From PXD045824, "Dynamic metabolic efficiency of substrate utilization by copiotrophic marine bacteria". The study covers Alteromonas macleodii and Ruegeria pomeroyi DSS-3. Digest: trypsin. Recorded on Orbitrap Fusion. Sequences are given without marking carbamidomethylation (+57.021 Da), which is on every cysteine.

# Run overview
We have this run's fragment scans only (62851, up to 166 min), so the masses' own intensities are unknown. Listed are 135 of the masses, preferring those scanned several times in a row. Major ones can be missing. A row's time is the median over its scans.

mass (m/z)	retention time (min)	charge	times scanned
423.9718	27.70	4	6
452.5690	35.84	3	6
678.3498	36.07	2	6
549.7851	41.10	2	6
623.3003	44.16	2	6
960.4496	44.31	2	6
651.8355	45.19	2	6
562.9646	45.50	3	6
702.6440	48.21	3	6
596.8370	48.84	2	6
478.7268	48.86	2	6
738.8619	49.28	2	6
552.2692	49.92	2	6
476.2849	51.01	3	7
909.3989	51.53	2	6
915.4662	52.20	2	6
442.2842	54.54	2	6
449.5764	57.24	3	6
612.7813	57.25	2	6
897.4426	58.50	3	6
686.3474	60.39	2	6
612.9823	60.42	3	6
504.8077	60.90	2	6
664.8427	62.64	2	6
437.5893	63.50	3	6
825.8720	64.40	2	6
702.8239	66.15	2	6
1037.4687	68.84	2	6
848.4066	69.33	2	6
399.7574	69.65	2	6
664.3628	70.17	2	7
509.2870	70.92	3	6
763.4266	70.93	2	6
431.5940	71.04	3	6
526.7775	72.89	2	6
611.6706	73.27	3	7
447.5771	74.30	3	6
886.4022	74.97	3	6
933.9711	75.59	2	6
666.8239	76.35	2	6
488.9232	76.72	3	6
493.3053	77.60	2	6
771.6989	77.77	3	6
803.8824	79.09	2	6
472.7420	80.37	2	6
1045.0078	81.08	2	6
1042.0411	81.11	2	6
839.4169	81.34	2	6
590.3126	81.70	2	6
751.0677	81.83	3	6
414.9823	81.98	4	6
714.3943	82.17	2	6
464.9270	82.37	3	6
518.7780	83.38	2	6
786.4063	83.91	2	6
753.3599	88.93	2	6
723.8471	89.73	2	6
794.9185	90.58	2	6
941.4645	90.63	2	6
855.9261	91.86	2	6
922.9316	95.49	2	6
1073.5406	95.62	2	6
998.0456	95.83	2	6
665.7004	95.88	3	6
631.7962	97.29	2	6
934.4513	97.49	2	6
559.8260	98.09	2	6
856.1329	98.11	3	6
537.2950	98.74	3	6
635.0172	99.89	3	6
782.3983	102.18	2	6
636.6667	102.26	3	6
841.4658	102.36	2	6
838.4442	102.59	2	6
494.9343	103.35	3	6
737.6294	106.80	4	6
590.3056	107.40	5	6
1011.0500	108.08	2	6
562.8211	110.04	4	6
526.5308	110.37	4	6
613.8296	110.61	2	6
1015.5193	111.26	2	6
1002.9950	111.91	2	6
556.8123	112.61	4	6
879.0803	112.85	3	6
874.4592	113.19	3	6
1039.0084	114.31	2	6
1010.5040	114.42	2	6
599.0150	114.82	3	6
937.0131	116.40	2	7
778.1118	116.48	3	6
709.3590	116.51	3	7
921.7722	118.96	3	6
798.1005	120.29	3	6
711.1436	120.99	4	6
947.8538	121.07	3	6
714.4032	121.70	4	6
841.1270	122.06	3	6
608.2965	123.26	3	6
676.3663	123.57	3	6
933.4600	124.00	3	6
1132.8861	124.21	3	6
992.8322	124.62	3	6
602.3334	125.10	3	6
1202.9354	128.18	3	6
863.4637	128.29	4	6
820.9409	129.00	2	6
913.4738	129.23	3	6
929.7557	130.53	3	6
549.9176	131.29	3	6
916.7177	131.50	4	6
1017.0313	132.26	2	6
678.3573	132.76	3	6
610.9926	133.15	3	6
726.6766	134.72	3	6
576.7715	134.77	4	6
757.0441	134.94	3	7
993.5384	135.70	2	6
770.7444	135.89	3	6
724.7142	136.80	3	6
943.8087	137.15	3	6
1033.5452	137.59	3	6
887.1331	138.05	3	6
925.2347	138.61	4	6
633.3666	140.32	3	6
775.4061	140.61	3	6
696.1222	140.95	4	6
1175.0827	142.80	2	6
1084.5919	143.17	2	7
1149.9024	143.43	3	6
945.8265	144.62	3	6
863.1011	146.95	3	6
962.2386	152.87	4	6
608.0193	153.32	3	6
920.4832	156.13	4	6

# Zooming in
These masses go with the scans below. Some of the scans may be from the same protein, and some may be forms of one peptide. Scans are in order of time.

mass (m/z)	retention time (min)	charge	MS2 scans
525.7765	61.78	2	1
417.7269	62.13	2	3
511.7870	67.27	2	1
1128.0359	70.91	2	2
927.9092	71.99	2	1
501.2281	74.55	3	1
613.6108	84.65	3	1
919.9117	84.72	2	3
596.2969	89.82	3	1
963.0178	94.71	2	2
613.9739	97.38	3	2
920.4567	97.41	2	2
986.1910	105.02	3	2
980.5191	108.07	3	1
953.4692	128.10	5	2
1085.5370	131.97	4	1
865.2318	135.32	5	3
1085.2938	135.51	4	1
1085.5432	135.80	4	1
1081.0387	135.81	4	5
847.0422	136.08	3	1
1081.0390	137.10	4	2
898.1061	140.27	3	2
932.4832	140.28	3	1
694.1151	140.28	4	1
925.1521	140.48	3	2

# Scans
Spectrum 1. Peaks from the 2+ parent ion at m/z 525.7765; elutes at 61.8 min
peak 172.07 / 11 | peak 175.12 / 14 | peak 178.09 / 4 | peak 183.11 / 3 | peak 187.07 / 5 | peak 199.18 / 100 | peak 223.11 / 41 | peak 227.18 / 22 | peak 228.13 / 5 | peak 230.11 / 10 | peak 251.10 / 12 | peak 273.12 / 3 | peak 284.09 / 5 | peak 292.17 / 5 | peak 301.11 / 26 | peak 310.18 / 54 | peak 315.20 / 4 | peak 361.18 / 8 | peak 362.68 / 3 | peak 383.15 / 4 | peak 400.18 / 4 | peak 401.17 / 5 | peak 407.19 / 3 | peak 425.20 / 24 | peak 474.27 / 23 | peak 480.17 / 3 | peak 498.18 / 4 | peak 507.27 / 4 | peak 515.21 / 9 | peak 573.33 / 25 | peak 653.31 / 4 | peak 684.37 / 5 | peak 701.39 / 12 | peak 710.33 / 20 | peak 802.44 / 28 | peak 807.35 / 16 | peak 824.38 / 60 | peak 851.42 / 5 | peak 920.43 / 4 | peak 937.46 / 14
Sequence: LLNGEVDYK
Confidence in the match: 99%
Source protein: Oligopeptide ABC transporter, periplasmic oligopeptide-binding protein (SPO0706, Q5LVJ5)
Peaks accounted for: {"y2": 310.18, "y3": 425.20, "y5": 653.31, "y6": 710.33, "y7": 824.38, "y8": 937.46, "b2": 227.18, "y2-H2O": 292.17, "y3-H2O": 407.19, "y7-NH3": 807.35, "y8-NH3": 920.43, "a2": 199.18, "internal-NG": 172.07, "internal-GE": 187.07, "internal-LN": 228.13, "internal-NGE": 301.11, "internal-NGEV": 400.18, "internal-GEVD": 401.17}
Probable second peptide in the scan: SYTQVLADR, charge 2, m/z 526.77; its peaks: y1 175.12, b2 251.10, y3 361.18, y4 474.27, y5 573.33, y6 701.39, y7 802.44

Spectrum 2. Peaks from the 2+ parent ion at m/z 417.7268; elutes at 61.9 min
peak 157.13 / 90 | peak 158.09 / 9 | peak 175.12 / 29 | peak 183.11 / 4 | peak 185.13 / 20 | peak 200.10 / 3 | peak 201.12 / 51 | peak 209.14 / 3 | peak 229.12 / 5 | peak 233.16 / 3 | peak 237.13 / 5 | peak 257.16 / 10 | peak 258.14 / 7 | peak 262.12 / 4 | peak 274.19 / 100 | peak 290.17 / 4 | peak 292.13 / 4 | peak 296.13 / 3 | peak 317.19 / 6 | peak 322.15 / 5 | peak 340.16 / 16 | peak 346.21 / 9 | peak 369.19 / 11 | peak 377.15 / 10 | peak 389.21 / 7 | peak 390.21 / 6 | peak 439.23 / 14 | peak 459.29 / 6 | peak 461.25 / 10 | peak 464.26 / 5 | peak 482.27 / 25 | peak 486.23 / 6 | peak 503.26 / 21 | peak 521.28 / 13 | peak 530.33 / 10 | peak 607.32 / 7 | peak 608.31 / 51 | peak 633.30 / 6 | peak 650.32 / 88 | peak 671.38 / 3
Sequence: AIFNDVR
Confidence in the match: 99%
Source protein: Oligopeptide ABC transporter, periplasmic oligopeptide-binding protein (SPO0706, Q5LVJ5)
Peaks accounted for: {"y1": 175.12, "y2": 274.19, "y3": 389.21, "y4": 503.26, "y5": 650.32, "b2": 185.13, "y1-NH3": 158.09, "y2-NH3": 257.16, "y4-NH3": 486.23, "y5-NH3": 633.30, "a2": 157.13, "internal-FN": 262.12, "internal-FND": 377.15}

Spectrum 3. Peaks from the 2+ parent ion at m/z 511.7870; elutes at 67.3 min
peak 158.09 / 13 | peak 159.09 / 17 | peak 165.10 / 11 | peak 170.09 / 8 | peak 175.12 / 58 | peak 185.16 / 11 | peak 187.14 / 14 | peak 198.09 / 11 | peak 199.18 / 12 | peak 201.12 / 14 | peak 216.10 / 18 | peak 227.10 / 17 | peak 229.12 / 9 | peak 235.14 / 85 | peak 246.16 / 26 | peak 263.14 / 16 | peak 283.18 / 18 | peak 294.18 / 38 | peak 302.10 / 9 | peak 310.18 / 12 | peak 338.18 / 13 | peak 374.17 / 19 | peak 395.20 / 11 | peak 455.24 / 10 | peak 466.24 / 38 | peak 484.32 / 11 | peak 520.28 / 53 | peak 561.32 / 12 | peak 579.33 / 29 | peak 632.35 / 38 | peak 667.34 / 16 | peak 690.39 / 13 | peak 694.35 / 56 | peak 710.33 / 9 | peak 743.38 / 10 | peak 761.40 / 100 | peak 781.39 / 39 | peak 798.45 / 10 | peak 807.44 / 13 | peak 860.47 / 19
Sequence: LKNFPEFK
Confidence in the match: 99%
Source protein: Oligopeptide ABC transporter, periplasmic oligopeptide-binding protein (SPO0706, Q5LVJ5)
Peaks accounted for: {"y2": 294.18, "y4": 520.28, "y5": 667.34, "y6": 781.39, "y7^2": 455.24}

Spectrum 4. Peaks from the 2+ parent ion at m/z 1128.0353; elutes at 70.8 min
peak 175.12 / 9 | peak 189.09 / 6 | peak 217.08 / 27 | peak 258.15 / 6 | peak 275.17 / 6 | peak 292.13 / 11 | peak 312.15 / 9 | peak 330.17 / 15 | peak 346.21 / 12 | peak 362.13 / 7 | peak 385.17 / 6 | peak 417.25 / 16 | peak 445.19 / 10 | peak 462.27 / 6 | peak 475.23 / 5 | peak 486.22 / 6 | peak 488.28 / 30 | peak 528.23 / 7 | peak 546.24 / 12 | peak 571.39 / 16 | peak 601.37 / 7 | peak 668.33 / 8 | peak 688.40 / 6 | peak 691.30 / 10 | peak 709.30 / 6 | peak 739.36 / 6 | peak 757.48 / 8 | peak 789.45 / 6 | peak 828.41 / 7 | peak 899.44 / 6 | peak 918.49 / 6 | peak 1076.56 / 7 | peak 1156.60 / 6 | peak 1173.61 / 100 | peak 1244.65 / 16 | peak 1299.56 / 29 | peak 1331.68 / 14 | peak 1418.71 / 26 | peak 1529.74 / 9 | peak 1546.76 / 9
Sequence: SELDTYQSSAPGTETSIAAAQK
Confidence in the match: 99%
Source protein: Oligopeptide ABC transporter, periplasmic oligopeptide-binding protein (SPO0706, Q5LVJ5)
Peaks accounted for: {"y2": 275.17, "y3": 346.21, "y4": 417.25, "y5": 488.28, "y6": 601.37, "y7": 688.40, "y8": 789.45, "y9": 918.49, "y11": 1076.56, "y12": 1173.61, "y13": 1244.65, "y14": 1331.68, "y15": 1418.71, "y16": 1546.76, "b2": 217.08, "b3": 330.17, "b4": 445.19, "b5": 546.24, "b6": 709.30, "y2-NH3": 258.15, "y16-NH3": 1529.74, "b3-H2O": 312.15, "b5-H2O": 528.23, "b6-H2O": 691.30, "a2": 189.09, "internal-YQ": 292.13, "internal-PGTE": 385.17, "internal-PGTET": 486.22}

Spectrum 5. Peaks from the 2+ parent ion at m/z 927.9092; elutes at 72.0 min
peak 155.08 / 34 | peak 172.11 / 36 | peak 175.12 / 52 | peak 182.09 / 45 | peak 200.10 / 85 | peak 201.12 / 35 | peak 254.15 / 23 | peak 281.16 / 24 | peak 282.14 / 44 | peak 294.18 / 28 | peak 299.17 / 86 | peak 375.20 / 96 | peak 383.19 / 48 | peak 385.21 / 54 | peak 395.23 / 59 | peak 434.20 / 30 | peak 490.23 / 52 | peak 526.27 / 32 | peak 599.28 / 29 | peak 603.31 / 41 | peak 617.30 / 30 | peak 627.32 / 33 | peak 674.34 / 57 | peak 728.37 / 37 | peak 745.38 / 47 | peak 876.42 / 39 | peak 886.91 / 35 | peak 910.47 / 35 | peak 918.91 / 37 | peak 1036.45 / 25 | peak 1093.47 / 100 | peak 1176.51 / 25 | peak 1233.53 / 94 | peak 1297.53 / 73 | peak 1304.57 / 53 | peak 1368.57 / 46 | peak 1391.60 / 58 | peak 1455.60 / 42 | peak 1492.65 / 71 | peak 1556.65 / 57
Sequence: QAVTSAGM[+15.9949]GCMAALDAER
Confidence in the match: 99%
Source protein: Thioredoxin reductase (trxB, Q5LUZ9)
Peaks accounted for: {"y1": 175.12, "y3": 375.20, "y4": 490.23, "y5": 603.31, "y6": 674.34, "y7": 745.38, "y8": 876.42, "y9": 1036.45, "y10": 1093.47, "y12": 1297.53, "y13": 1368.57, "y14": 1455.60, "y15": 1556.65, "b2": 200.10, "b3": 299.17, "y11-CH4SO": 1176.51, "y12-CH4SO": 1233.53, "y13-CH4SO": 1304.57, "y14-CH4SO": 1391.60, "y15-CH4SO": 1492.65, "b2-H2O": 182.09, "b3-H2O": 281.16, "b3-NH3": 282.14, "b4-NH3": 383.19, "a2": 172.11, "prec-H2O^2": 918.91, "internal-VT": 201.12}

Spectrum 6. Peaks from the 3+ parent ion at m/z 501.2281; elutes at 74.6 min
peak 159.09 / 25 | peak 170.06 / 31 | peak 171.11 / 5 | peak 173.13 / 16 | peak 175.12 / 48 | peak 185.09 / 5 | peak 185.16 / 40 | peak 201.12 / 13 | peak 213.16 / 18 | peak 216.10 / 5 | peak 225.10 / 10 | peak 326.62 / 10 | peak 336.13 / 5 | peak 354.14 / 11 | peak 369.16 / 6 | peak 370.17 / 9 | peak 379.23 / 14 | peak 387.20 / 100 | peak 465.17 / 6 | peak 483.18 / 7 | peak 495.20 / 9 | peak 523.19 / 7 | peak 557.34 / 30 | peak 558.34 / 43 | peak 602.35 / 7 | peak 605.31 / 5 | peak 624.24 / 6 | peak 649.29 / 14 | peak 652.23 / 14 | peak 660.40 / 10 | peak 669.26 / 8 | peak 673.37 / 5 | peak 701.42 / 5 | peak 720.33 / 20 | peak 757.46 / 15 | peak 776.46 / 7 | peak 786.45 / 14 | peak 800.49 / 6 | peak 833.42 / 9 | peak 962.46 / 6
Sequence: WESHEIAFDPDR
Confidence in the match: 99%
Source protein: Oligopeptide ABC transporter, periplasmic oligopeptide-binding protein (SPO0706, Q5LVJ5)
Peaks accounted for: {"y1": 175.12, "y3": 387.20, "y5": 649.29, "y6": 720.33, "y7": 833.42, "y8": 962.46, "b5": 669.26, "y3-NH3": 370.17, "internal-ESH-H2O": 336.13, "internal-ESH": 354.14, "internal-ESHE": 483.18, "imm W": 159.09}

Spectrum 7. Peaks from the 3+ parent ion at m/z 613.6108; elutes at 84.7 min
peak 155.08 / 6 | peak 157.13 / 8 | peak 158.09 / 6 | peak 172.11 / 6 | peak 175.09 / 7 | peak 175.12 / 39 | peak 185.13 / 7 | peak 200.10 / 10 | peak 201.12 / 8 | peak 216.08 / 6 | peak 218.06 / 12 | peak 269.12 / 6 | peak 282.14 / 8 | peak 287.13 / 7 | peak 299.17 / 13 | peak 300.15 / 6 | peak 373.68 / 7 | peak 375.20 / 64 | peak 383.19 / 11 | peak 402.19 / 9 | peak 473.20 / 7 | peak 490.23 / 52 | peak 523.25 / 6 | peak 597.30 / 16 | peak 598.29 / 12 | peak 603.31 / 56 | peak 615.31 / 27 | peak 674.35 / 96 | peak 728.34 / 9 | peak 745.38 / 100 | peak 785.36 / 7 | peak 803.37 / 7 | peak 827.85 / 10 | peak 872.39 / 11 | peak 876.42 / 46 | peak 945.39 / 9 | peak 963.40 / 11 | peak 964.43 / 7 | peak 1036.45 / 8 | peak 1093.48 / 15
Relative to scan 5, this peptide measures about 15.99 Da lighter. Shared peaks include that scan's y3, y4, y5, y6, y7, y8, y9 and y10.
Sequence: QAVTSAGMGCMAALDAER
Confidence in the match: 99%
Source protein: Thioredoxin reductase (trxB, Q5LUZ9)
Peaks accounted for: {"y1": 175.12, "y3": 375.20, "y4": 490.23, "y5": 603.31, "y6": 674.35, "y7": 745.38, "y8": 876.42, "y9": 1036.45, "y10": 1093.48, "b2": 200.10, "b3": 299.17, "b7": 615.31, "b9": 803.37, "b10": 963.40, "y1-NH3": 158.09, "y2-NH3": 287.13, "y4-NH3": 473.20, "b3-NH3": 282.14, "b4-NH3": 383.19, "b7-H2O": 597.30, "b7-NH3": 598.29, "b8-H2O": 728.34, "b9-H2O": 785.36, "b10-H2O": 945.39, "a2": 172.11, "internal-AL-CO": 157.13, "internal-AL": 185.13, "internal-VT": 201.12, "internal-GC": 218.06, "internal-ALD": 300.15}

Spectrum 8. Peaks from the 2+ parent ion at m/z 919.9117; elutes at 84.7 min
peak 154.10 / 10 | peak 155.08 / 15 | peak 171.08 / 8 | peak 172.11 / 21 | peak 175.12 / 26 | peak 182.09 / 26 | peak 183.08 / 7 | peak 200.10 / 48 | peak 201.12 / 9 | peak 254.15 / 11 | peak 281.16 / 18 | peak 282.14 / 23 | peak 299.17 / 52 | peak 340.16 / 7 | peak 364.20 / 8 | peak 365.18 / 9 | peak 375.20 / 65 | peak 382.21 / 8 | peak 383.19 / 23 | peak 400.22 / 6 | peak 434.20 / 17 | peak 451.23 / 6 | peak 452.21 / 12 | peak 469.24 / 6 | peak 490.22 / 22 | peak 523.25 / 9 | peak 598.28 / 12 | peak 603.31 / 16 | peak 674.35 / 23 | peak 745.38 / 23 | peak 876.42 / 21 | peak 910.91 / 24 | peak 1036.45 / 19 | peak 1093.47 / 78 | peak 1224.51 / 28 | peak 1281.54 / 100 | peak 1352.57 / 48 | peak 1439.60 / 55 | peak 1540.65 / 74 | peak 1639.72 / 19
Same neutral mass as scan 7, at another charge and at about the same time. The peaks in common include that scan's y3, y4, y5, y6, y7, y8, y9 and y10.
Sequence: QAVTSAGMGCMAALDAER
Confidence in the match: 99%
Source protein: Thioredoxin reductase (trxB, Q5LUZ9)
Peaks accounted for: {"y1": 175.12, "y3": 375.20, "y4": 490.22, "y5": 603.31, "y6": 674.35, "y7": 745.38, "y8": 876.42, "y9": 1036.45, "y10": 1093.47, "y11": 1224.51, "y12": 1281.54, "y13": 1352.57, "y14": 1439.60, "y15": 1540.65, "y16": 1639.72, "b2": 200.10, "b3": 299.17, "b4": 400.22, "b2-H2O": 182.09, "b2-NH3": 183.08, "b3-H2O": 281.16, "b3-NH3": 282.14, "b4-H2O": 382.21, "b4-NH3": 383.19, "b5-H2O": 469.24, "b7-NH3": 598.28, "a2": 172.11, "prec-H2O^2": 910.91, "internal-VT": 201.12}

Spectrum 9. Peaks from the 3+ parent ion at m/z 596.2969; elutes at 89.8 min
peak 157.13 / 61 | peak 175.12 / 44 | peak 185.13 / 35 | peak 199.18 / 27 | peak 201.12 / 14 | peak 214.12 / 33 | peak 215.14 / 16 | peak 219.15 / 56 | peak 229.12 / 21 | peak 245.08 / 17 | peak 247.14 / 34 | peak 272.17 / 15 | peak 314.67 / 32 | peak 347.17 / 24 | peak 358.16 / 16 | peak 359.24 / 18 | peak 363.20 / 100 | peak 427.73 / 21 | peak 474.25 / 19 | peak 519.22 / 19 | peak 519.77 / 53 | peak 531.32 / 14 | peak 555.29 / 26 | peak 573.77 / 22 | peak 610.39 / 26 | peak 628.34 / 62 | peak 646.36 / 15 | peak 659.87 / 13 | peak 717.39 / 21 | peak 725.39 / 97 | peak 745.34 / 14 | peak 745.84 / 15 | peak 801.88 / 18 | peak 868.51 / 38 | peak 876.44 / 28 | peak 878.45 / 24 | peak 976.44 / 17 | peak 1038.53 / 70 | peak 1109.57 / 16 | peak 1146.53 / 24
Sequence: ALLDEVGLVDKDGDGDR
Confidence in the match: 90%
Source protein: Oligopeptide ABC transporter, periplasmic oligopeptide-binding protein (SPO0706, Q5LVJ5)
Peaks accounted for: {"y1": 175.12, "y3": 347.17, "y5": 519.22, "y11": 1146.53, "y11^2": 573.77, "y14^2": 745.34, "y15^2": 801.88, "b2": 185.13, "a2": 157.13, "internal-LDE": 358.16, "y14^2 isotope": 745.84}

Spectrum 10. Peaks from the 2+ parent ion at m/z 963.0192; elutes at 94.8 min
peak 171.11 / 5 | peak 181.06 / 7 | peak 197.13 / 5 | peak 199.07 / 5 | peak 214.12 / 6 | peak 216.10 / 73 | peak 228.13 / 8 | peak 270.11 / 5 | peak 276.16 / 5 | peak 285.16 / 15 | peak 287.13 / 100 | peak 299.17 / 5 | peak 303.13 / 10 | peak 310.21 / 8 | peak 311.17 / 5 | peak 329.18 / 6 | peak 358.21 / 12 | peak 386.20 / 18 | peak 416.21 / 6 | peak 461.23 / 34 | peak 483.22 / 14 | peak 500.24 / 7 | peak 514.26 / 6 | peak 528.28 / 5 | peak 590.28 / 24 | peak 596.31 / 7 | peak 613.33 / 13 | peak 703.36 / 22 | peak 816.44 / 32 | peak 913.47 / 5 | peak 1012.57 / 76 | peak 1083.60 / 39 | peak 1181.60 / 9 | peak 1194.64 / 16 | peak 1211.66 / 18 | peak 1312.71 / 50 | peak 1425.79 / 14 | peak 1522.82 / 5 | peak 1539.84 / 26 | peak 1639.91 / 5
Sequence: SQAVNLTQAPVLLEGQEK
Confidence in the match: 99%
Source protein: Oligopeptide ABC transporter, periplasmic oligopeptide-binding protein (SPO0706, Q5LVJ5)
Peaks accounted for: {"y2": 276.16, "y4": 461.23, "y5": 590.28, "y6": 703.36, "y7": 816.44, "y9": 1012.57, "y10": 1083.60, "y11": 1211.66, "y12": 1312.71, "y13": 1425.79, "y14": 1539.84, "b2": 216.10, "b3": 287.13, "b4": 386.20, "b5": 500.24, "b6": 613.33, "b9": 913.47, "y11-NH3": 1194.64, "y14-NH3": 1522.82, "b2-NH3": 199.07, "b3-NH3": 270.11, "b5-NH3": 483.22, "b6-NH3": 596.31, "a4": 358.21, "internal-AV": 171.11, "internal-PV": 197.13, "internal-VN": 214.12, "internal-NL": 228.13, "internal-AVN": 285.16, "internal-QAV": 299.17, "internal-PVL": 310.21, "internal-NLT-H2O": 311.17, "internal-NLT": 329.18}

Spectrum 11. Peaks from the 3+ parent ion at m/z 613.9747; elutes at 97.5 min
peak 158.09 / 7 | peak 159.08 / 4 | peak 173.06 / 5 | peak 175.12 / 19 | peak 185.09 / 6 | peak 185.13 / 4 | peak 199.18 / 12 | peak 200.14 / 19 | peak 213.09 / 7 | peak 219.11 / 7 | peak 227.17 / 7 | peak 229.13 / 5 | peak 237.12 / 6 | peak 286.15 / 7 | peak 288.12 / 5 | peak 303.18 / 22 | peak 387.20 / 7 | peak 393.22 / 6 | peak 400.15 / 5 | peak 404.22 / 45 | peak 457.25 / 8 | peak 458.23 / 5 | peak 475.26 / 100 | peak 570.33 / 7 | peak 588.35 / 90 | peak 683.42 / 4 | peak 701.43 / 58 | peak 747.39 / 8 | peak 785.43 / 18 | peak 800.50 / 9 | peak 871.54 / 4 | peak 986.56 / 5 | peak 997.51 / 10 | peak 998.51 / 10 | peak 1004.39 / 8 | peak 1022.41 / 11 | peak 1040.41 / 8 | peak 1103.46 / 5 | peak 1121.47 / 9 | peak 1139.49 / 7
Sequence: GDSGTTYTADAVILATGAR
Confidence in the match: 99%
Source protein: Thioredoxin reductase (trxB, Q5LUZ9)
Peaks accounted for: {"y1": 175.12, "y3": 303.18, "y4": 404.22, "y5": 475.26, "y6": 588.35, "y7": 701.43, "y8": 800.50, "y9": 871.54, "y10": 986.56, "b2": 173.06, "b11": 1040.41, "b12": 1139.49, "y1-NH3": 158.09, "y2-NH3": 229.13, "y3-NH3": 286.15, "y4-NH3": 387.20, "y5-H2O": 457.25, "y5-NH3": 458.23, "y6-H2O": 570.33, "y7-H2O": 683.42, "b5-H2O": 400.15, "b11-H2O": 1022.41, "b12-H2O": 1121.47, "internal-GT": 159.08, "internal-LA": 185.13, "internal-IL-CO": 199.18, "internal-IL": 227.17, "internal-TAD": 288.12}

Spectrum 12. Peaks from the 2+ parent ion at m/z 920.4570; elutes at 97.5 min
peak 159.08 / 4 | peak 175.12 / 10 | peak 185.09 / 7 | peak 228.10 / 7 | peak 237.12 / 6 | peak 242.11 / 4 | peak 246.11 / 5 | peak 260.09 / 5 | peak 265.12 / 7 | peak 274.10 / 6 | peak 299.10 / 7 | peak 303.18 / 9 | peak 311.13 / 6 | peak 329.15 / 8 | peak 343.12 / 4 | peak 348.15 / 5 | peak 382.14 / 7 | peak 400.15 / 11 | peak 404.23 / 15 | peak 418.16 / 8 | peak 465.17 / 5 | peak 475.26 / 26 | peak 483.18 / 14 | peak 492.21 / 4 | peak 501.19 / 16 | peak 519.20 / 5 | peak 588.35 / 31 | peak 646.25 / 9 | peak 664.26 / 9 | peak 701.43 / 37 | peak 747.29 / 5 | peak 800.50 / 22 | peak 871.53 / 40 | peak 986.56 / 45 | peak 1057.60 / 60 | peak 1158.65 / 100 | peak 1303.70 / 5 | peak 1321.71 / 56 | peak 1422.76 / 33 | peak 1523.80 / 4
The same neutral mass as scan 11, in a different charge state and at about the same time. Recurring here: scan 11's y3, y4, y5, y6, y7, y8, y9 and y10.
Sequence: GDSGTTYTADAVILATGAR
Confidence in the match: 99%
Source protein: Thioredoxin reductase (trxB, Q5LUZ9)
Peaks accounted for: {"y1": 175.12, "y3": 303.18, "y4": 404.23, "y5": 475.26, "y6": 588.35, "y7": 701.43, "y8": 800.50, "y9": 871.53, "y10": 986.56, "y11": 1057.60, "y12": 1158.65, "y13": 1321.71, "y14": 1422.76, "y15": 1523.80, "b3": 260.09, "b5": 418.16, "b6": 519.20, "y13-H2O": 1303.70, "b4-H2O": 299.10, "b5-H2O": 400.15, "b6-H2O": 501.19, "b7-H2O": 664.26, "internal-GT": 159.08, "internal-SGT-H2O": 228.10, "internal-TY-CO": 237.12, "internal-SGT": 246.11, "internal-TY": 265.12}

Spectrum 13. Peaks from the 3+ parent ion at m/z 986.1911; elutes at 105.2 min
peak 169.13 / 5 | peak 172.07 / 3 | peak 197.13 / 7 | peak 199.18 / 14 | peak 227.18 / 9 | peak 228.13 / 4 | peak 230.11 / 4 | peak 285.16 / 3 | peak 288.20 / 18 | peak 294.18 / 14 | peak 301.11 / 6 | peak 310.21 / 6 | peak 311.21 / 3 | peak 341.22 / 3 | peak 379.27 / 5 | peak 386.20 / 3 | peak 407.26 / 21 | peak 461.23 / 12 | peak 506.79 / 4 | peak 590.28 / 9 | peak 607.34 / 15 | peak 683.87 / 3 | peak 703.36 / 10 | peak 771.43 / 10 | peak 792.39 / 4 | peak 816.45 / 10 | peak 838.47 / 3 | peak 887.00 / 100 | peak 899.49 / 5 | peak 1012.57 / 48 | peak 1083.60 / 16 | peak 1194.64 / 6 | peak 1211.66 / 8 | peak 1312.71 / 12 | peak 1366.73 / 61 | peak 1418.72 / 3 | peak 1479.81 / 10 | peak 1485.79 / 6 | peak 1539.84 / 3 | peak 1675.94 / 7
Relative to scan 10, the neutral mass is about 1031.53 Da heavier. Shared peaks include scan 10's y5, y6, y7, y9, y10, y11, y12 and y14.
Sequence: LLNGEVDYKSQAVNLTQAPVLLEGQEK
Confidence in the match: 90%
Source protein: Oligopeptide ABC transporter, periplasmic oligopeptide-binding protein (SPO0706, Q5LVJ5)
Peaks accounted for: {"y4": 461.23, "y5": 590.28, "y6": 703.36, "y7": 816.45, "y9": 1012.57, "y9^2": 506.79, "y10": 1083.60, "y11": 1211.66, "y12": 1312.71, "y14": 1539.84, "b2": 227.18, "b3": 341.22, "y3-H2O": 386.20, "y11-NH3": 1194.64, "a2": 199.18, "internal-LNG": 285.16, "internal-NGE": 301.11, "internal-PVL": 310.21}
Probable second peptide in the scan: AEPPVLPEQIQPASLDLR, charge 2, m/z 987.04; its peaks: y2 288.20, b6 607.34, y7 771.43, y8 899.49, y12 1366.73, y13 1479.81, y15 1675.94

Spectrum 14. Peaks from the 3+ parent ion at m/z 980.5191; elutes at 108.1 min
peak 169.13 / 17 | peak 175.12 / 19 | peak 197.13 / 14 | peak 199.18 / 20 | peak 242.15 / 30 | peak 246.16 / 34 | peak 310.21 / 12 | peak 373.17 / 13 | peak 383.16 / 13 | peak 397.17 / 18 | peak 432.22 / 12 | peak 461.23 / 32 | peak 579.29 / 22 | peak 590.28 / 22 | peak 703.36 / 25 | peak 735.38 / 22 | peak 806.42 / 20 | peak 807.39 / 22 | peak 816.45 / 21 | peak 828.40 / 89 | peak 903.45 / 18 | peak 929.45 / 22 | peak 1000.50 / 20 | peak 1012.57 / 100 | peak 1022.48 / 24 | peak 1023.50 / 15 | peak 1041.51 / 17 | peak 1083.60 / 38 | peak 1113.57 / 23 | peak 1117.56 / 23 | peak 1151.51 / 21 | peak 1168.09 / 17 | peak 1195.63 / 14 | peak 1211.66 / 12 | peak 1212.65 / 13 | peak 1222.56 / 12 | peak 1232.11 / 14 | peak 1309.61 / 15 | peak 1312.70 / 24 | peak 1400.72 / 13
Sequence: LLN[-17.0265]GEVDYKSQAVNLTQAPVLLEGQEK
Confidence in the match: 25%
Could also be: LLNGEVDYKSQAVN[-17.0265]LTQAPVLLEGQEK - 5%
Too few site-determining ions to place the modification firmly.
Source protein: Oligopeptide ABC transporter, periplasmic oligopeptide-binding protein (SPO0706, Q5LVJ5), if the peptide is right
Peaks accounted for (best match): {"y4": 461.23, "y5": 590.28, "y6": 703.36, "y7": 816.45, "y9": 1012.57, "y10": 1083.60, "y11": 1211.66, "y12": 1312.70, "b13": 1400.72, "a2": 199.18, "internal-PVL": 310.21, "internal-N[-17.0265]GEV": 383.16, "internal-LN[-17.0265]GE": 397.17}

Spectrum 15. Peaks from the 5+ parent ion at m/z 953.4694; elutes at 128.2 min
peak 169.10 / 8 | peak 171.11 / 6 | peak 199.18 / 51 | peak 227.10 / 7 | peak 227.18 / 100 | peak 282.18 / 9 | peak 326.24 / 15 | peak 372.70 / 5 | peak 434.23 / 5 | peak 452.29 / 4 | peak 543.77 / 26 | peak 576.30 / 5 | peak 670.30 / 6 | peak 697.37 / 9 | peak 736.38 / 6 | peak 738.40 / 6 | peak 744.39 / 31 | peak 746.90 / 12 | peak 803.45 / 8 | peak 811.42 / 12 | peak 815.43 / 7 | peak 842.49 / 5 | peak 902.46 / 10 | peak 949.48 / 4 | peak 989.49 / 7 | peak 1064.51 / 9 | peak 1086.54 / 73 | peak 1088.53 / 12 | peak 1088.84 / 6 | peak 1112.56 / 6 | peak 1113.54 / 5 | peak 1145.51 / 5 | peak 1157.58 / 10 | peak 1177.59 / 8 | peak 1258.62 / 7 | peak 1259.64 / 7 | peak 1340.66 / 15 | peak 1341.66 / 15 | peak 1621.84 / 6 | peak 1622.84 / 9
Sequence: not identified

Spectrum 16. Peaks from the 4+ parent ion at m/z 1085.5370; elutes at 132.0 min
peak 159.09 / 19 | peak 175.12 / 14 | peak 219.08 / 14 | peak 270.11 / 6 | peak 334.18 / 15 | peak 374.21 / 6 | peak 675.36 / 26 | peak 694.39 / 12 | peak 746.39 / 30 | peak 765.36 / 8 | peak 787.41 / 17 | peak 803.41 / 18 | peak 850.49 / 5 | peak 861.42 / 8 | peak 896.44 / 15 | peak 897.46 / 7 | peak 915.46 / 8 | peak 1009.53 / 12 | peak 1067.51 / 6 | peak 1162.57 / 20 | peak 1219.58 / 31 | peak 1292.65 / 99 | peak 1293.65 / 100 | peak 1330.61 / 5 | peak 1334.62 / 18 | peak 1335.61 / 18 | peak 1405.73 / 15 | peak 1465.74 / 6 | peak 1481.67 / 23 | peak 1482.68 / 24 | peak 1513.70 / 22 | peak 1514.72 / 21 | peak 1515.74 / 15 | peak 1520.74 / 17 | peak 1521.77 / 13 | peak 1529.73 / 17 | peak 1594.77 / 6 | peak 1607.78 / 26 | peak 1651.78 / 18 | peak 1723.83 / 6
Sequence: AMLEPILVQGIEPGGQLTTTTEVENWPGDTEVQGPDLM[+15.9949]VR at M+2
Confidence in the match: 40%
Could also be: AMLEPILVQGIEPGGQLTTTTEVEN[+0.9840]WPGDTEVQGPDLM[+15.9949]VR at M+1 - 10%
A deamidated peptide is hard to tell from a heavier isotope of the unmodified one.
Source protein: Thioredoxin reductase (trxB, Q5LUZ9), if the peptide is right
Peaks accounted for (best match): {"y1": 175.12, "y6": 746.39, "y7": 803.41, "y14": 1529.73, "y14^2": 765.36, "y14-CH4SO": 1465.74, "y28-NH3^2": 1513.70, "imm W": 159.09}

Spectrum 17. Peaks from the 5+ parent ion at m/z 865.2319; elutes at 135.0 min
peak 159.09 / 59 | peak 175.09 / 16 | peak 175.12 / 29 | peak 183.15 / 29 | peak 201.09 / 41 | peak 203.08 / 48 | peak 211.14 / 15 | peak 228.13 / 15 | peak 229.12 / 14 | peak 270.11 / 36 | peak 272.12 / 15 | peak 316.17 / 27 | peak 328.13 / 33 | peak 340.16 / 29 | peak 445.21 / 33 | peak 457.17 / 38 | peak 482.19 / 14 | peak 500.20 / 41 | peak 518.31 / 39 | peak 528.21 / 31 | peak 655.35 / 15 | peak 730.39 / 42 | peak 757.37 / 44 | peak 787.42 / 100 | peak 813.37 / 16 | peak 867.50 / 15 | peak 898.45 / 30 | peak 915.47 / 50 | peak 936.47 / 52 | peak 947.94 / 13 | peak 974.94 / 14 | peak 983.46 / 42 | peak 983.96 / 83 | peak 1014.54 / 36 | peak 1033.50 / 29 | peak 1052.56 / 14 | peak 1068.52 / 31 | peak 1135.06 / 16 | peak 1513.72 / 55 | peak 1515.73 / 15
Sequence: AMLEPILVQGIEPGGQLTTTTEVENWPGDTEVQGPDLMVR at M+1
Confidence in the match: 70%
Could also be: AMLEPILVQGIEPGGQLTTTTEVEN[+0.9840]WPGDTEVQGPDLMVR - 10%
A deamidated peptide is hard to tell from a heavier isotope of the unmodified one.
Source protein: Thioredoxin reductase (trxB, Q5LUZ9)
Peaks accounted for (best match): {"y1": 175.12, "y4": 518.31, "y6": 730.39, "y7": 787.42, "y8": 915.47, "y9": 1014.54, "y14": 1513.72, "y14^2": 757.37, "b2": 203.08, "b3": 316.17, "b4": 445.21, "b6": 655.35, "b8": 867.50, "y8-NH3": 898.45, "a2": 175.09, "internal-PI-CO": 183.15, "internal-PI": 211.14, "internal-VQ": 228.13, "internal-EV": 229.12, "internal-PGD": 270.11, "internal-PGGQ": 340.16, "internal-PGDTE": 500.20, "imm W": 159.09}

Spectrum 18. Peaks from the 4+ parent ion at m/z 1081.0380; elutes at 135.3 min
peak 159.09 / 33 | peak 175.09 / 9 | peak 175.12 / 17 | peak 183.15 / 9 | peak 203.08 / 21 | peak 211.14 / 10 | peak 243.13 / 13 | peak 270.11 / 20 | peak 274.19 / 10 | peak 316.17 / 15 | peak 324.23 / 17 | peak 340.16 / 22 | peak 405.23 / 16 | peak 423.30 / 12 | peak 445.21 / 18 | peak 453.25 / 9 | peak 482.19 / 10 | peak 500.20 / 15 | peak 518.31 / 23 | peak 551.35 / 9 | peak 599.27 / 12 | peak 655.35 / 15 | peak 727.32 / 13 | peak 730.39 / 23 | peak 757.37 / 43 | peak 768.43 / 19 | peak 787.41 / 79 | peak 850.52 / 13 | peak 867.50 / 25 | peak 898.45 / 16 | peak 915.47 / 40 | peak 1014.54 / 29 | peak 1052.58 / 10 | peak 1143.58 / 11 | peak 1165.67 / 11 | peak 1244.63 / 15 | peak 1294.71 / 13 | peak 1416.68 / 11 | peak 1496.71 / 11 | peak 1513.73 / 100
Sequence: AMLEPILVQGIEPGGQLTTTTEVENWPGDTEVQGPDLMVR
Confidence in the match: 99%
Source protein: Thioredoxin reductase (trxB, Q5LUZ9)
Peaks accounted for: {"y1": 175.12, "y2": 274.19, "y3": 405.23, "y4": 518.31, "y6": 730.39, "y7": 787.41, "y8": 915.47, "y9": 1014.54, "y10": 1143.58, "y11": 1244.63, "y13": 1416.68, "y14": 1513.73, "y14^2": 757.37, "b2": 203.08, "b3": 316.17, "b4": 445.21, "b6": 655.35, "b7": 768.43, "b8": 867.50, "b10": 1052.58, "b11": 1165.67, "b12": 1294.71, "y8-NH3": 898.45, "y14-NH3": 1496.71, "a2": 175.09, "internal-PI-CO": 183.15, "internal-PI": 211.14, "internal-LE": 243.13, "internal-PGD": 270.11, "internal-PIL": 324.23, "internal-PILV": 423.30, "internal-PGDTE": 500.20, "internal-PILVQ": 551.35, "internal-PGDTEV": 599.27, "imm W": 159.09}

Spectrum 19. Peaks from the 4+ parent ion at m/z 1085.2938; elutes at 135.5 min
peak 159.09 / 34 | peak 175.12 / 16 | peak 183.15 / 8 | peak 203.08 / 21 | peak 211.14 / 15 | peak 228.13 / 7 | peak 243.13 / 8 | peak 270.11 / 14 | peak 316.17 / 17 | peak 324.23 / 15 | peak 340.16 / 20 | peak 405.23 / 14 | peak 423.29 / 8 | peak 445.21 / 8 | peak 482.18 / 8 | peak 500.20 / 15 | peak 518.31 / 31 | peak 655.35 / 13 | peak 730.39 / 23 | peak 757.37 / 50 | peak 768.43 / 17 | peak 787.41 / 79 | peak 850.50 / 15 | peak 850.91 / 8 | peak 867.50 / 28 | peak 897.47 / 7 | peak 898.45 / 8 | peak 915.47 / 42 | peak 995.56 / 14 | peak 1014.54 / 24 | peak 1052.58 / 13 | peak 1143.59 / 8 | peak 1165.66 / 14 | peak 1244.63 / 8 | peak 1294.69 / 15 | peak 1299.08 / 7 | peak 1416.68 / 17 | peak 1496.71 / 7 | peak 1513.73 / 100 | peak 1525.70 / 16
Sequence: AMLEPILVQGIEPGGQLTTTTEVENW[+15.9949]PGDTEVQGPDLMVR at M+1
Confidence in the match: 55%
Could also be: AMLEPILVQGIEP[+15.9949]GGQLTTTTEVENWPGDTEVQGPDLMVR at M+1 - 45%
Too few site-determining ions to place the modification firmly.
Source protein: Thioredoxin reductase (trxB, Q5LUZ9)
Peaks accounted for (best match): {"y1": 175.12, "y3": 405.23, "y4": 518.31, "y6": 730.39, "y7": 787.41, "y8": 915.47, "y9": 1014.54, "y10": 1143.59, "y11": 1244.63, "y13": 1416.68, "y14": 1513.73, "y14^2": 757.37, "b2": 203.08, "b3": 316.17, "b4": 445.21, "b6": 655.35, "b7": 768.43, "b8": 867.50, "b9": 995.56, "b10": 1052.58, "b11": 1165.66, "b12": 1294.69, "y8-H2O": 897.47, "y8-NH3": 898.45, "y14-NH3": 1496.71, "internal-PI-CO": 183.15, "internal-PI": 211.14, "internal-VQ": 228.13, "internal-LE": 243.13, "internal-PGD": 270.11, "internal-PIL": 324.23, "internal-PGGQ": 340.16, "internal-PILV": 423.29, "internal-PGDTE": 500.20, "imm W": 159.09}

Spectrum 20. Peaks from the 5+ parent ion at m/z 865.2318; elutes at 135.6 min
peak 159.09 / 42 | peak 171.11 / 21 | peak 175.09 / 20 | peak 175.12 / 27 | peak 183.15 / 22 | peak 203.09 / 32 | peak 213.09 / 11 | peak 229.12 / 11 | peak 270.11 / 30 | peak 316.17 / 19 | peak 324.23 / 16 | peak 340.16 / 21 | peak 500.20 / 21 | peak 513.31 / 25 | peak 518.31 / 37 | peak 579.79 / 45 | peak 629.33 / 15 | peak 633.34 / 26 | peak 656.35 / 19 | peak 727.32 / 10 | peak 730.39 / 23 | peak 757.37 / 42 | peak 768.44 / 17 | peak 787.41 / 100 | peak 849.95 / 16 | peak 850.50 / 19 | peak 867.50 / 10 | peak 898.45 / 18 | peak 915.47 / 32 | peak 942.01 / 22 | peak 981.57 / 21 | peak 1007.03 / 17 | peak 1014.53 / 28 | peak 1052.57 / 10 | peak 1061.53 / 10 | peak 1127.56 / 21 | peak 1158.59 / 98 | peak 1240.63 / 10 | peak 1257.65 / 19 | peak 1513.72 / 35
Sequence: AMLEPILVQGIEPGGQLTTTTEVENWPGDTEVQGPDLMVR at M+1
Confidence in the match: 75%
Could also be: AMLEPILVQGIEPGGQLTTTTEVEN[+0.9840]WPGDTEVQGPDLMVR - 10%
A deamidated peptide is hard to tell from a heavier isotope of the unmodified one.
Source protein: Thioredoxin reductase (trxB, Q5LUZ9)
Peaks accounted for (best match): {"y1": 175.12, "y4": 518.31, "y5": 633.34, "y6": 730.39, "y7": 787.41, "y8": 915.47, "y9": 1014.53, "y14": 1513.72, "y14^2": 757.37, "b2": 203.09, "b3": 316.17, "b7": 768.44, "b8": 867.50, "b10": 1052.57, "y8-NH3": 898.45, "a2": 175.09, "internal-GI": 171.11, "internal-PD": 213.09, "internal-EV": 229.12, "internal-PGD": 270.11, "internal-PIL": 324.23, "internal-PGGQ": 340.16, "internal-PGDTE": 500.20, "imm W": 159.09}

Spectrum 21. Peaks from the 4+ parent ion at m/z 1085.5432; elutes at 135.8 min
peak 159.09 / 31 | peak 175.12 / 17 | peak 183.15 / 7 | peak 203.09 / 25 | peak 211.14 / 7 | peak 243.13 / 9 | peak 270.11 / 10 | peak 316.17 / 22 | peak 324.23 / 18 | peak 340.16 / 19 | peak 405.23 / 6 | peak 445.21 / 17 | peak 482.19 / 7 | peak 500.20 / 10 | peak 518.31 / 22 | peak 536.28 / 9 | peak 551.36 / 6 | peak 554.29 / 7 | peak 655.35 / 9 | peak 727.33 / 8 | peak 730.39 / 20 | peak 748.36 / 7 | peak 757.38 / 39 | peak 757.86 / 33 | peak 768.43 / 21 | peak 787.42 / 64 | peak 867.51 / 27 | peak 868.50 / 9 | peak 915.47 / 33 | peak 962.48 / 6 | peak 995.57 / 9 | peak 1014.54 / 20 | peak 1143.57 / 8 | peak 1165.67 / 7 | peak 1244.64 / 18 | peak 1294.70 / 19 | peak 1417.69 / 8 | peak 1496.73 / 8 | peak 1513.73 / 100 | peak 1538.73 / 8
Sequence: AMLEPILVQGIEPGGQLTTTTEVENW[+15.9949]PGDTEVQGPDLMVR at M+2
Confidence in the match: 50%
Could also be: AMLEPILVQGIEP[+15.9949]GGQLTTTTEVENWPGDTEVQGPDLMVR at M+2 - 40%
Too few site-determining ions to place the modification firmly.
Source protein: Thioredoxin reductase (trxB, Q5LUZ9)
Peaks accounted for (best match): {"y1": 175.12, "y3": 405.23, "y4": 518.31, "y6": 730.39, "y7": 787.42, "y8": 915.47, "y9": 1014.54, "y10": 1143.57, "y11": 1244.64, "y14": 1513.73, "y14^2": 757.38, "b2": 203.09, "b3": 316.17, "b4": 445.21, "b6": 655.35, "b7": 768.43, "b8": 867.51, "b9": 995.57, "b11": 1165.67, "b12": 1294.70, "y14-NH3": 1496.73, "y14-H2O^2": 748.36, "internal-PI-CO": 183.15, "internal-PI": 211.14, "internal-LE": 243.13, "internal-PGD": 270.11, "internal-PIL": 324.23, "internal-PGGQ": 340.16, "internal-PGDTE": 500.20, "internal-PILVQ": 551.36, "internal-PGGQLT": 554.29, "imm W": 159.09}

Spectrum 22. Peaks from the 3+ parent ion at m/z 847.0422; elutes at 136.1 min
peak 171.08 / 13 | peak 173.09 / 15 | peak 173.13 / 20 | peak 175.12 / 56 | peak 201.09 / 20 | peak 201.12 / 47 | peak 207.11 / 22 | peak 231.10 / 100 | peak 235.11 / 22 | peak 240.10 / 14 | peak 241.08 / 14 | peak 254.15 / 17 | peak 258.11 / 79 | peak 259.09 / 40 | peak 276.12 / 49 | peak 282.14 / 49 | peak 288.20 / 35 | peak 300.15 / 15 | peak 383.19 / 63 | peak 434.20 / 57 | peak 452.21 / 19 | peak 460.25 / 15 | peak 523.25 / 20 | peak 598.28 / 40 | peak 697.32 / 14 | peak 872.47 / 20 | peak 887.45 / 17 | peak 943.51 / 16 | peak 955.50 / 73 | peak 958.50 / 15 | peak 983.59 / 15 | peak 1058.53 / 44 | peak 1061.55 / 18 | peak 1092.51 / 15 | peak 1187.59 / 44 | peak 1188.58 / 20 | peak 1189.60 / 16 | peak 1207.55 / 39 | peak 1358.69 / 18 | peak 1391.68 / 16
Sequence: [-17.0265]-QAVTSAGMGCMAALDAERFLAEQE
Confidence in the match: 90%
Source protein: Thioredoxin reductase (trxB, Q5LUZ9)
Peaks accounted for: {"y2": 276.12, "y10": 1207.55, "y12": 1391.68, "b3": 282.14, "b4": 383.19, "b7": 598.28, "y2-H2O": 258.11, "y2-NH3": 259.09, "b5-H2O": 452.21, "b6-H2O": 523.25, "a3": 254.15, "internal-ALD": 300.15}

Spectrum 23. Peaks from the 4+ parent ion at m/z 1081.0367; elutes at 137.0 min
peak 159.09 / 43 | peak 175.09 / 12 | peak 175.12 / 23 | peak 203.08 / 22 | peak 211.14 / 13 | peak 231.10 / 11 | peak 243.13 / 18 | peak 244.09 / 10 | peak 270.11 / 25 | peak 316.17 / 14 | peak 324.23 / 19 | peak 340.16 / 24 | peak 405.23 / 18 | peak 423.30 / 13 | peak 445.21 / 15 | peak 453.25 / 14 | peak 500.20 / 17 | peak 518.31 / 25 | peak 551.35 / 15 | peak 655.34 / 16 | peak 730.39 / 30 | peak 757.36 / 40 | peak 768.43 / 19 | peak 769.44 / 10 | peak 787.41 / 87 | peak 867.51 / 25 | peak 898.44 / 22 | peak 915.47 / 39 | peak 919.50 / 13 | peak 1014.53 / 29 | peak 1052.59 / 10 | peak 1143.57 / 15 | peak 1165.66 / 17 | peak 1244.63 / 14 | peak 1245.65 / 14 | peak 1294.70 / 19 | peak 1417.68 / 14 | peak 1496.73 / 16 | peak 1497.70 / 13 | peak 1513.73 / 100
Same precursor as scan 18, but 2 min later. The peaks in common include that scan's y6, y7, y8, y9, y10, y11, y14 and y14^2.
Sequence: AMLEPILVQGIEPGGQLTTTTEVENWPGDTEVQGPDLMVR
Confidence in the match: 90%
Source protein: Thioredoxin reductase (trxB, Q5LUZ9)
Peaks accounted for: {"y1": 175.12, "y3": 405.23, "y4": 518.31, "y6": 730.39, "y7": 787.41, "y8": 915.47, "y9": 1014.53, "y10": 1143.57, "y11": 1244.63, "y14": 1513.73, "y14^2": 757.36, "b2": 203.08, "b3": 316.17, "b4": 445.21, "b6": 655.34, "b7": 768.43, "b8": 867.51, "b10": 1052.59, "b11": 1165.66, "b12": 1294.70, "y8-NH3": 898.44, "a2": 175.09, "internal-PI": 211.14, "internal-TE": 231.10, "internal-LE": 243.13, "internal-EN": 244.09, "internal-PGD": 270.11, "internal-PIL": 324.23, "internal-PGGQ": 340.16, "internal-PILV": 423.30, "internal-PGDTE": 500.20, "internal-PILVQ": 551.35, "imm W": 159.09, "y11 isotope": 1245.65}

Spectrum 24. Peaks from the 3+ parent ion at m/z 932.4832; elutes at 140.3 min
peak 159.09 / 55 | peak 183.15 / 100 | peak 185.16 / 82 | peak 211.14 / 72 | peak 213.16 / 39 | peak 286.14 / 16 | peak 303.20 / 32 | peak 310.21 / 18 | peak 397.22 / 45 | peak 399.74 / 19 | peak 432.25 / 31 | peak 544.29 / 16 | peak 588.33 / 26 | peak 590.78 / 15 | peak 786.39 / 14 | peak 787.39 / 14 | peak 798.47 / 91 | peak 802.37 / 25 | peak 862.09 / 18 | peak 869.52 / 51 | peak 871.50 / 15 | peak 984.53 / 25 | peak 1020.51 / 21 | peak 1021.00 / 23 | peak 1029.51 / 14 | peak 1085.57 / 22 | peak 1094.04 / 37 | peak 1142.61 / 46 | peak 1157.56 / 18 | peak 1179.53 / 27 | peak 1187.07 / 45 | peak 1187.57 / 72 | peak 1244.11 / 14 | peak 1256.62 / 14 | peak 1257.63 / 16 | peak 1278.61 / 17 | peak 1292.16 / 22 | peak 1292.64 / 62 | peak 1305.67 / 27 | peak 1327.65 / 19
Sequence: IVPLWFNQLEEVYGTDAPLGVEGVK, carrying a sodium ion in place of a proton (+21.982 Da) at an undetermined site
Confidence in the match: 90%
Source protein: Thioredoxin reductase (trxB, Q5LUZ9)
Peaks accounted for: {"y3": 303.20, "y4": 432.25, "y6": 588.33, "y8": 798.47, "y8^2": 399.74, "y9": 869.52, "y10": 984.53, "y11": 1085.57, "y12": 1142.61, "y13": 1305.67, "y19^2": 1020.51, "y20^2": 1094.04, "y21^2": 1187.07, "y23^2": 1292.16, "b2": 213.16, "b3": 310.21, "a2": 185.16, "internal-PL-CO": 183.15, "internal-PL": 211.14, "internal-GVE": 286.14, "internal-PLW": 397.22, "internal-PLWF": 544.29, "imm W": 159.09, "y21^2 isotope": 1187.57}

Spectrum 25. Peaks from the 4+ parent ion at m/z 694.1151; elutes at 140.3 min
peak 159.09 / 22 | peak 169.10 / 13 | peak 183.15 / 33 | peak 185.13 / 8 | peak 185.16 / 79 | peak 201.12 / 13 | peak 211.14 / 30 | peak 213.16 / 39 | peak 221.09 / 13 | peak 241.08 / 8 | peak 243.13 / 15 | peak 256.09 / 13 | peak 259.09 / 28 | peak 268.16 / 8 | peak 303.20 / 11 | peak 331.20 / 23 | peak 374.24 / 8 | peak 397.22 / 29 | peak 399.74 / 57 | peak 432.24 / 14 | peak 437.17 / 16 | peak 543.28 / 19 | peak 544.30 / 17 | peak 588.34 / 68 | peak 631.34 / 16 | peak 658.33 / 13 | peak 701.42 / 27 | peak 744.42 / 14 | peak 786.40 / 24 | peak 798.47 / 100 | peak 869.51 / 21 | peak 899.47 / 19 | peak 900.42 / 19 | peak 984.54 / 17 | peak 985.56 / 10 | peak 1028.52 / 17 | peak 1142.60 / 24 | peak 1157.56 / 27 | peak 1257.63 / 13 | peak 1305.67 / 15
Against scan 24, this peptide measures about 22.00 Da lighter. Recurring here: that scan's y4, y6, y8, y8^2, y9, y10, y12 and y13.
Sequence: IVPLWFNQLEEVYGTDAPLGVEGVK
Confidence in the match: 90%
Source protein: Thioredoxin reductase (trxB, Q5LUZ9)
Peaks accounted for: {"y3": 303.20, "y4": 432.24, "y6": 588.34, "y7": 701.42, "y8": 798.47, "y8^2": 399.74, "y9": 869.51, "y10": 984.54, "y12": 1142.60, "y13": 1305.67, "b2": 213.16, "a2": 185.16, "internal-AP": 169.10, "internal-PL-CO": 183.15, "internal-PL": 211.14, "internal-YG": 221.09, "internal-EE-H2O": 241.08, "internal-LE": 243.13, "internal-EE": 259.09, "internal-PLG": 268.16, "internal-PLW": 397.22, "internal-YGTD": 437.17, "imm W": 159.09}

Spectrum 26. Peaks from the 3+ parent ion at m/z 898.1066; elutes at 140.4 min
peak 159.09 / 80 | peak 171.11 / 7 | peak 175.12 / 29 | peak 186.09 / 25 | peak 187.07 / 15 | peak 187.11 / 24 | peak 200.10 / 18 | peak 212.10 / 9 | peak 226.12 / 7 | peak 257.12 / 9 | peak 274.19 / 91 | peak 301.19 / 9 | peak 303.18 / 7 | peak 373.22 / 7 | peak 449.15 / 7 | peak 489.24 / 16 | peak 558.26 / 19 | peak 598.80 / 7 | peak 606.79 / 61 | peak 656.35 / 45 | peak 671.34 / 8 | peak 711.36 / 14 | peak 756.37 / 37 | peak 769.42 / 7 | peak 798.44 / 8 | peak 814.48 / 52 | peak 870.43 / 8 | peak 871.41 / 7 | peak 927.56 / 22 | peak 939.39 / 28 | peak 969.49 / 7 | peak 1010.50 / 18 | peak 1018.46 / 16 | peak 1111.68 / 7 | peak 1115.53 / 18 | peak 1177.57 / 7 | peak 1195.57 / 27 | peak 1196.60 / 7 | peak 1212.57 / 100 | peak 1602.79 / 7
Sequence: GQPAGSILGDGEIWVPPFDGYFDVR
Confidence in the match: 90%
Source protein: Oligopeptide ABC transporter, periplasmic oligopeptide-binding protein (SPO0706, Q5LVJ5)
Peaks accounted for: {"y1": 175.12, "y2": 274.19, "y6": 756.37, "y7": 871.41, "y8": 1018.46, "y9": 1115.53, "y9^2": 558.26, "y10": 1212.57, "y10^2": 606.79, "y14^2": 870.43, "b2": 186.09, "b13": 1195.57, "y22-H2O^2": 1196.60, "b13-H2O": 1177.57, "internal-LG": 171.11, "internal-GE": 187.07, "internal-QP": 226.12, "imm W": 159.09}

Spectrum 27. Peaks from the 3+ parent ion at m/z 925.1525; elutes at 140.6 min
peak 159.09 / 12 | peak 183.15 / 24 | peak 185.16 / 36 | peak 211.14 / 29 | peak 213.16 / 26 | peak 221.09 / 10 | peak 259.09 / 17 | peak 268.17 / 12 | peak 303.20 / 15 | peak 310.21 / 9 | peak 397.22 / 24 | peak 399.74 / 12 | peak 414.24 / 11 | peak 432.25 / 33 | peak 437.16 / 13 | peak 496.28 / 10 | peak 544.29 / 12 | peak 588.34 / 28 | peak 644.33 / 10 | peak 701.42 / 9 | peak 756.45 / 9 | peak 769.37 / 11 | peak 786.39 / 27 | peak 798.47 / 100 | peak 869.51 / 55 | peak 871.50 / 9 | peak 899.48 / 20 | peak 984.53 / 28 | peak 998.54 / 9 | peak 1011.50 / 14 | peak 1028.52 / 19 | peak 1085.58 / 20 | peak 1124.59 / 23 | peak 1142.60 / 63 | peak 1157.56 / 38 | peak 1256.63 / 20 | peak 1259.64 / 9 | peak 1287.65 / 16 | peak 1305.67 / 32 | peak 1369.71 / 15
The same neutral mass as scan 25, in a different charge state and at about the same time. The peaks in common include that scan's y6, y7, y8, y8^2, y9, y10, y12 and y13.
Sequence: IVPLWFNQLEEVYGTDAPLGVEGVK
Confidence in the match: 99%
Source protein: Thioredoxin reductase (trxB, Q5LUZ9)
Peaks accounted for: {"y3": 303.20, "y4": 432.25, "y6": 588.34, "y7": 701.42, "y8": 798.47, "y8^2": 399.74, "y9": 869.51, "y10": 984.53, "y11": 1085.58, "y12": 1142.60, "y13": 1305.67, "b2": 213.16, "b3": 310.21, "b6": 756.45, "b8": 998.54, "b11": 1369.71, "y4-H2O": 414.24, "y12-H2O": 1124.59, "y13-H2O": 1287.65, "y13-H2O^2": 644.33, "a2": 185.16, "internal-PL-CO": 183.15, "internal-PL": 211.14, "internal-YG": 221.09, "internal-EE": 259.09, "internal-PLG": 268.17, "internal-PLW": 397.22, "internal-YGTD": 437.16, "internal-PLWF": 544.29, "internal-PLWFNQ": 786.39, "imm W": 159.09}

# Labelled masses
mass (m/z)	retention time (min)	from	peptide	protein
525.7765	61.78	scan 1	LLNGEVDYK	Oligopeptide ABC transporter, periplasmic oligopeptide-binding protein (Q5LVJ5)
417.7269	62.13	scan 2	AIFNDVR	Oligopeptide ABC transporter, periplasmic oligopeptide-binding protein (Q5LVJ5)
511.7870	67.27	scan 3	LKNFPEFK	Oligopeptide ABC transporter, periplasmic oligopeptide-binding protein (Q5LVJ5)
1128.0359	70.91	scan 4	SELDTYQSSAPGTETSIAAAQK	Oligopeptide ABC transporter, periplasmic oligopeptide-binding protein (Q5LVJ5)
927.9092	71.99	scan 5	QAVTSAGM[+15.9949]GCMAALDAER	trxB
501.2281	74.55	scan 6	WESHEIAFDPDR	Oligopeptide ABC transporter, periplasmic oligopeptide-binding protein (Q5LVJ5)
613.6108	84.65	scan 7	QAVTSAGMGCMAALDAER	trxB
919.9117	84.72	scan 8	QAVTSAGMGCMAALDAER	trxB
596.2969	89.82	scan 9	ALLDEVGLVDKDGDGDR	Oligopeptide ABC transporter, periplasmic oligopeptide-binding protein (Q5LVJ5)
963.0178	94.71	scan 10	SQAVNLTQAPVLLEGQEK	Oligopeptide ABC transporter, periplasmic oligopeptide-binding protein (Q5LVJ5)
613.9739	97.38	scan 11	GDSGTTYTADAVILATGAR	trxB
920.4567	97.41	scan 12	GDSGTTYTADAVILATGAR	trxB
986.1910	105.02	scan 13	LLNGEVDYKSQAVNLTQAPVLLEGQEK	Oligopeptide ABC transporter, periplasmic oligopeptide-binding protein (Q5LVJ5)
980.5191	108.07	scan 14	LLN[-17.0265]GEVDYKSQAVNLTQAPVLLEGQEK (only a guess)	Oligopeptide ABC transporter, periplasmic oligopeptide-binding protein (Q5LVJ5), if the peptide is right
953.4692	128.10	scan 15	no label	-
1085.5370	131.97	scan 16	AMLEPILVQGIEPGGQLTTTTEVENWPGDTEVQGPDLM[+15.9949]VR at M+2 (only a guess)	trxB, if the peptide is right
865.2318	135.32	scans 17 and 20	AMLEPILVQGIEPGGQLTTTTEVENWPGDTEVQGPDLMVR at M+1 (uncertain)	trxB
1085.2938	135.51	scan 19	AMLEPILVQGIEPGGQLTTTTEVENW[+15.9949]PGDTEVQGPDLMVR at M+1 (site uncertain)	trxB
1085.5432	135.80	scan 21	AMLEPILVQGIEPGGQLTTTTEVENW[+15.9949]PGDTEVQGPDLMVR at M+2 (site uncertain)	trxB
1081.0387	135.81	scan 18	AMLEPILVQGIEPGGQLTTTTEVENWPGDTEVQGPDLMVR	trxB
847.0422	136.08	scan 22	[-17.0265]-QAVTSAGMGCMAALDAERFLAEQE	trxB
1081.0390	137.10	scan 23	AMLEPILVQGIEPGGQLTTTTEVENWPGDTEVQGPDLMVR	trxB
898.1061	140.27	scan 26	GQPAGSILGDGEIWVPPFDGYFDVR	Oligopeptide ABC transporter, periplasmic oligopeptide-binding protein (Q5LVJ5)
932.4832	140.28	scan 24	IVPLWFNQLEEVYGTDAPLGVEGVK plus a sodium ion in place of a proton (+21.982 Da), site not determined	trxB
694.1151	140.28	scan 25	IVPLWFNQLEEVYGTDAPLGVEGVK	trxB
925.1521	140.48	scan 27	IVPLWFNQLEEVYGTDAPLGVEGVK	trxB

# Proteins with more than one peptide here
- Scans 1, 2, 3, 4, 6, 9, 10, 13 and 26: 9 peptides of Oligopeptide ABC transporter, periplasmic oligopeptide-binding protein (SPO0706, Q5LVJ5). These scans cover residues 353-379, 408-414, 456-467, 470-486, 551-575, 603-624 and 651-658 of its 679 residues. Scan 14 may belong here too.
- Scans 5, 7, 8, 11, 12, 17, 18, 19, 20, 21, 22, 23, 24, 25 and 27: 5 peptides of Thioredoxin reductase (trxB, Q5LUZ9). These scans cover residues 28-67, 98-116, 197-221 and 290-313 of its 313 residues. Scan 16 may belong here too.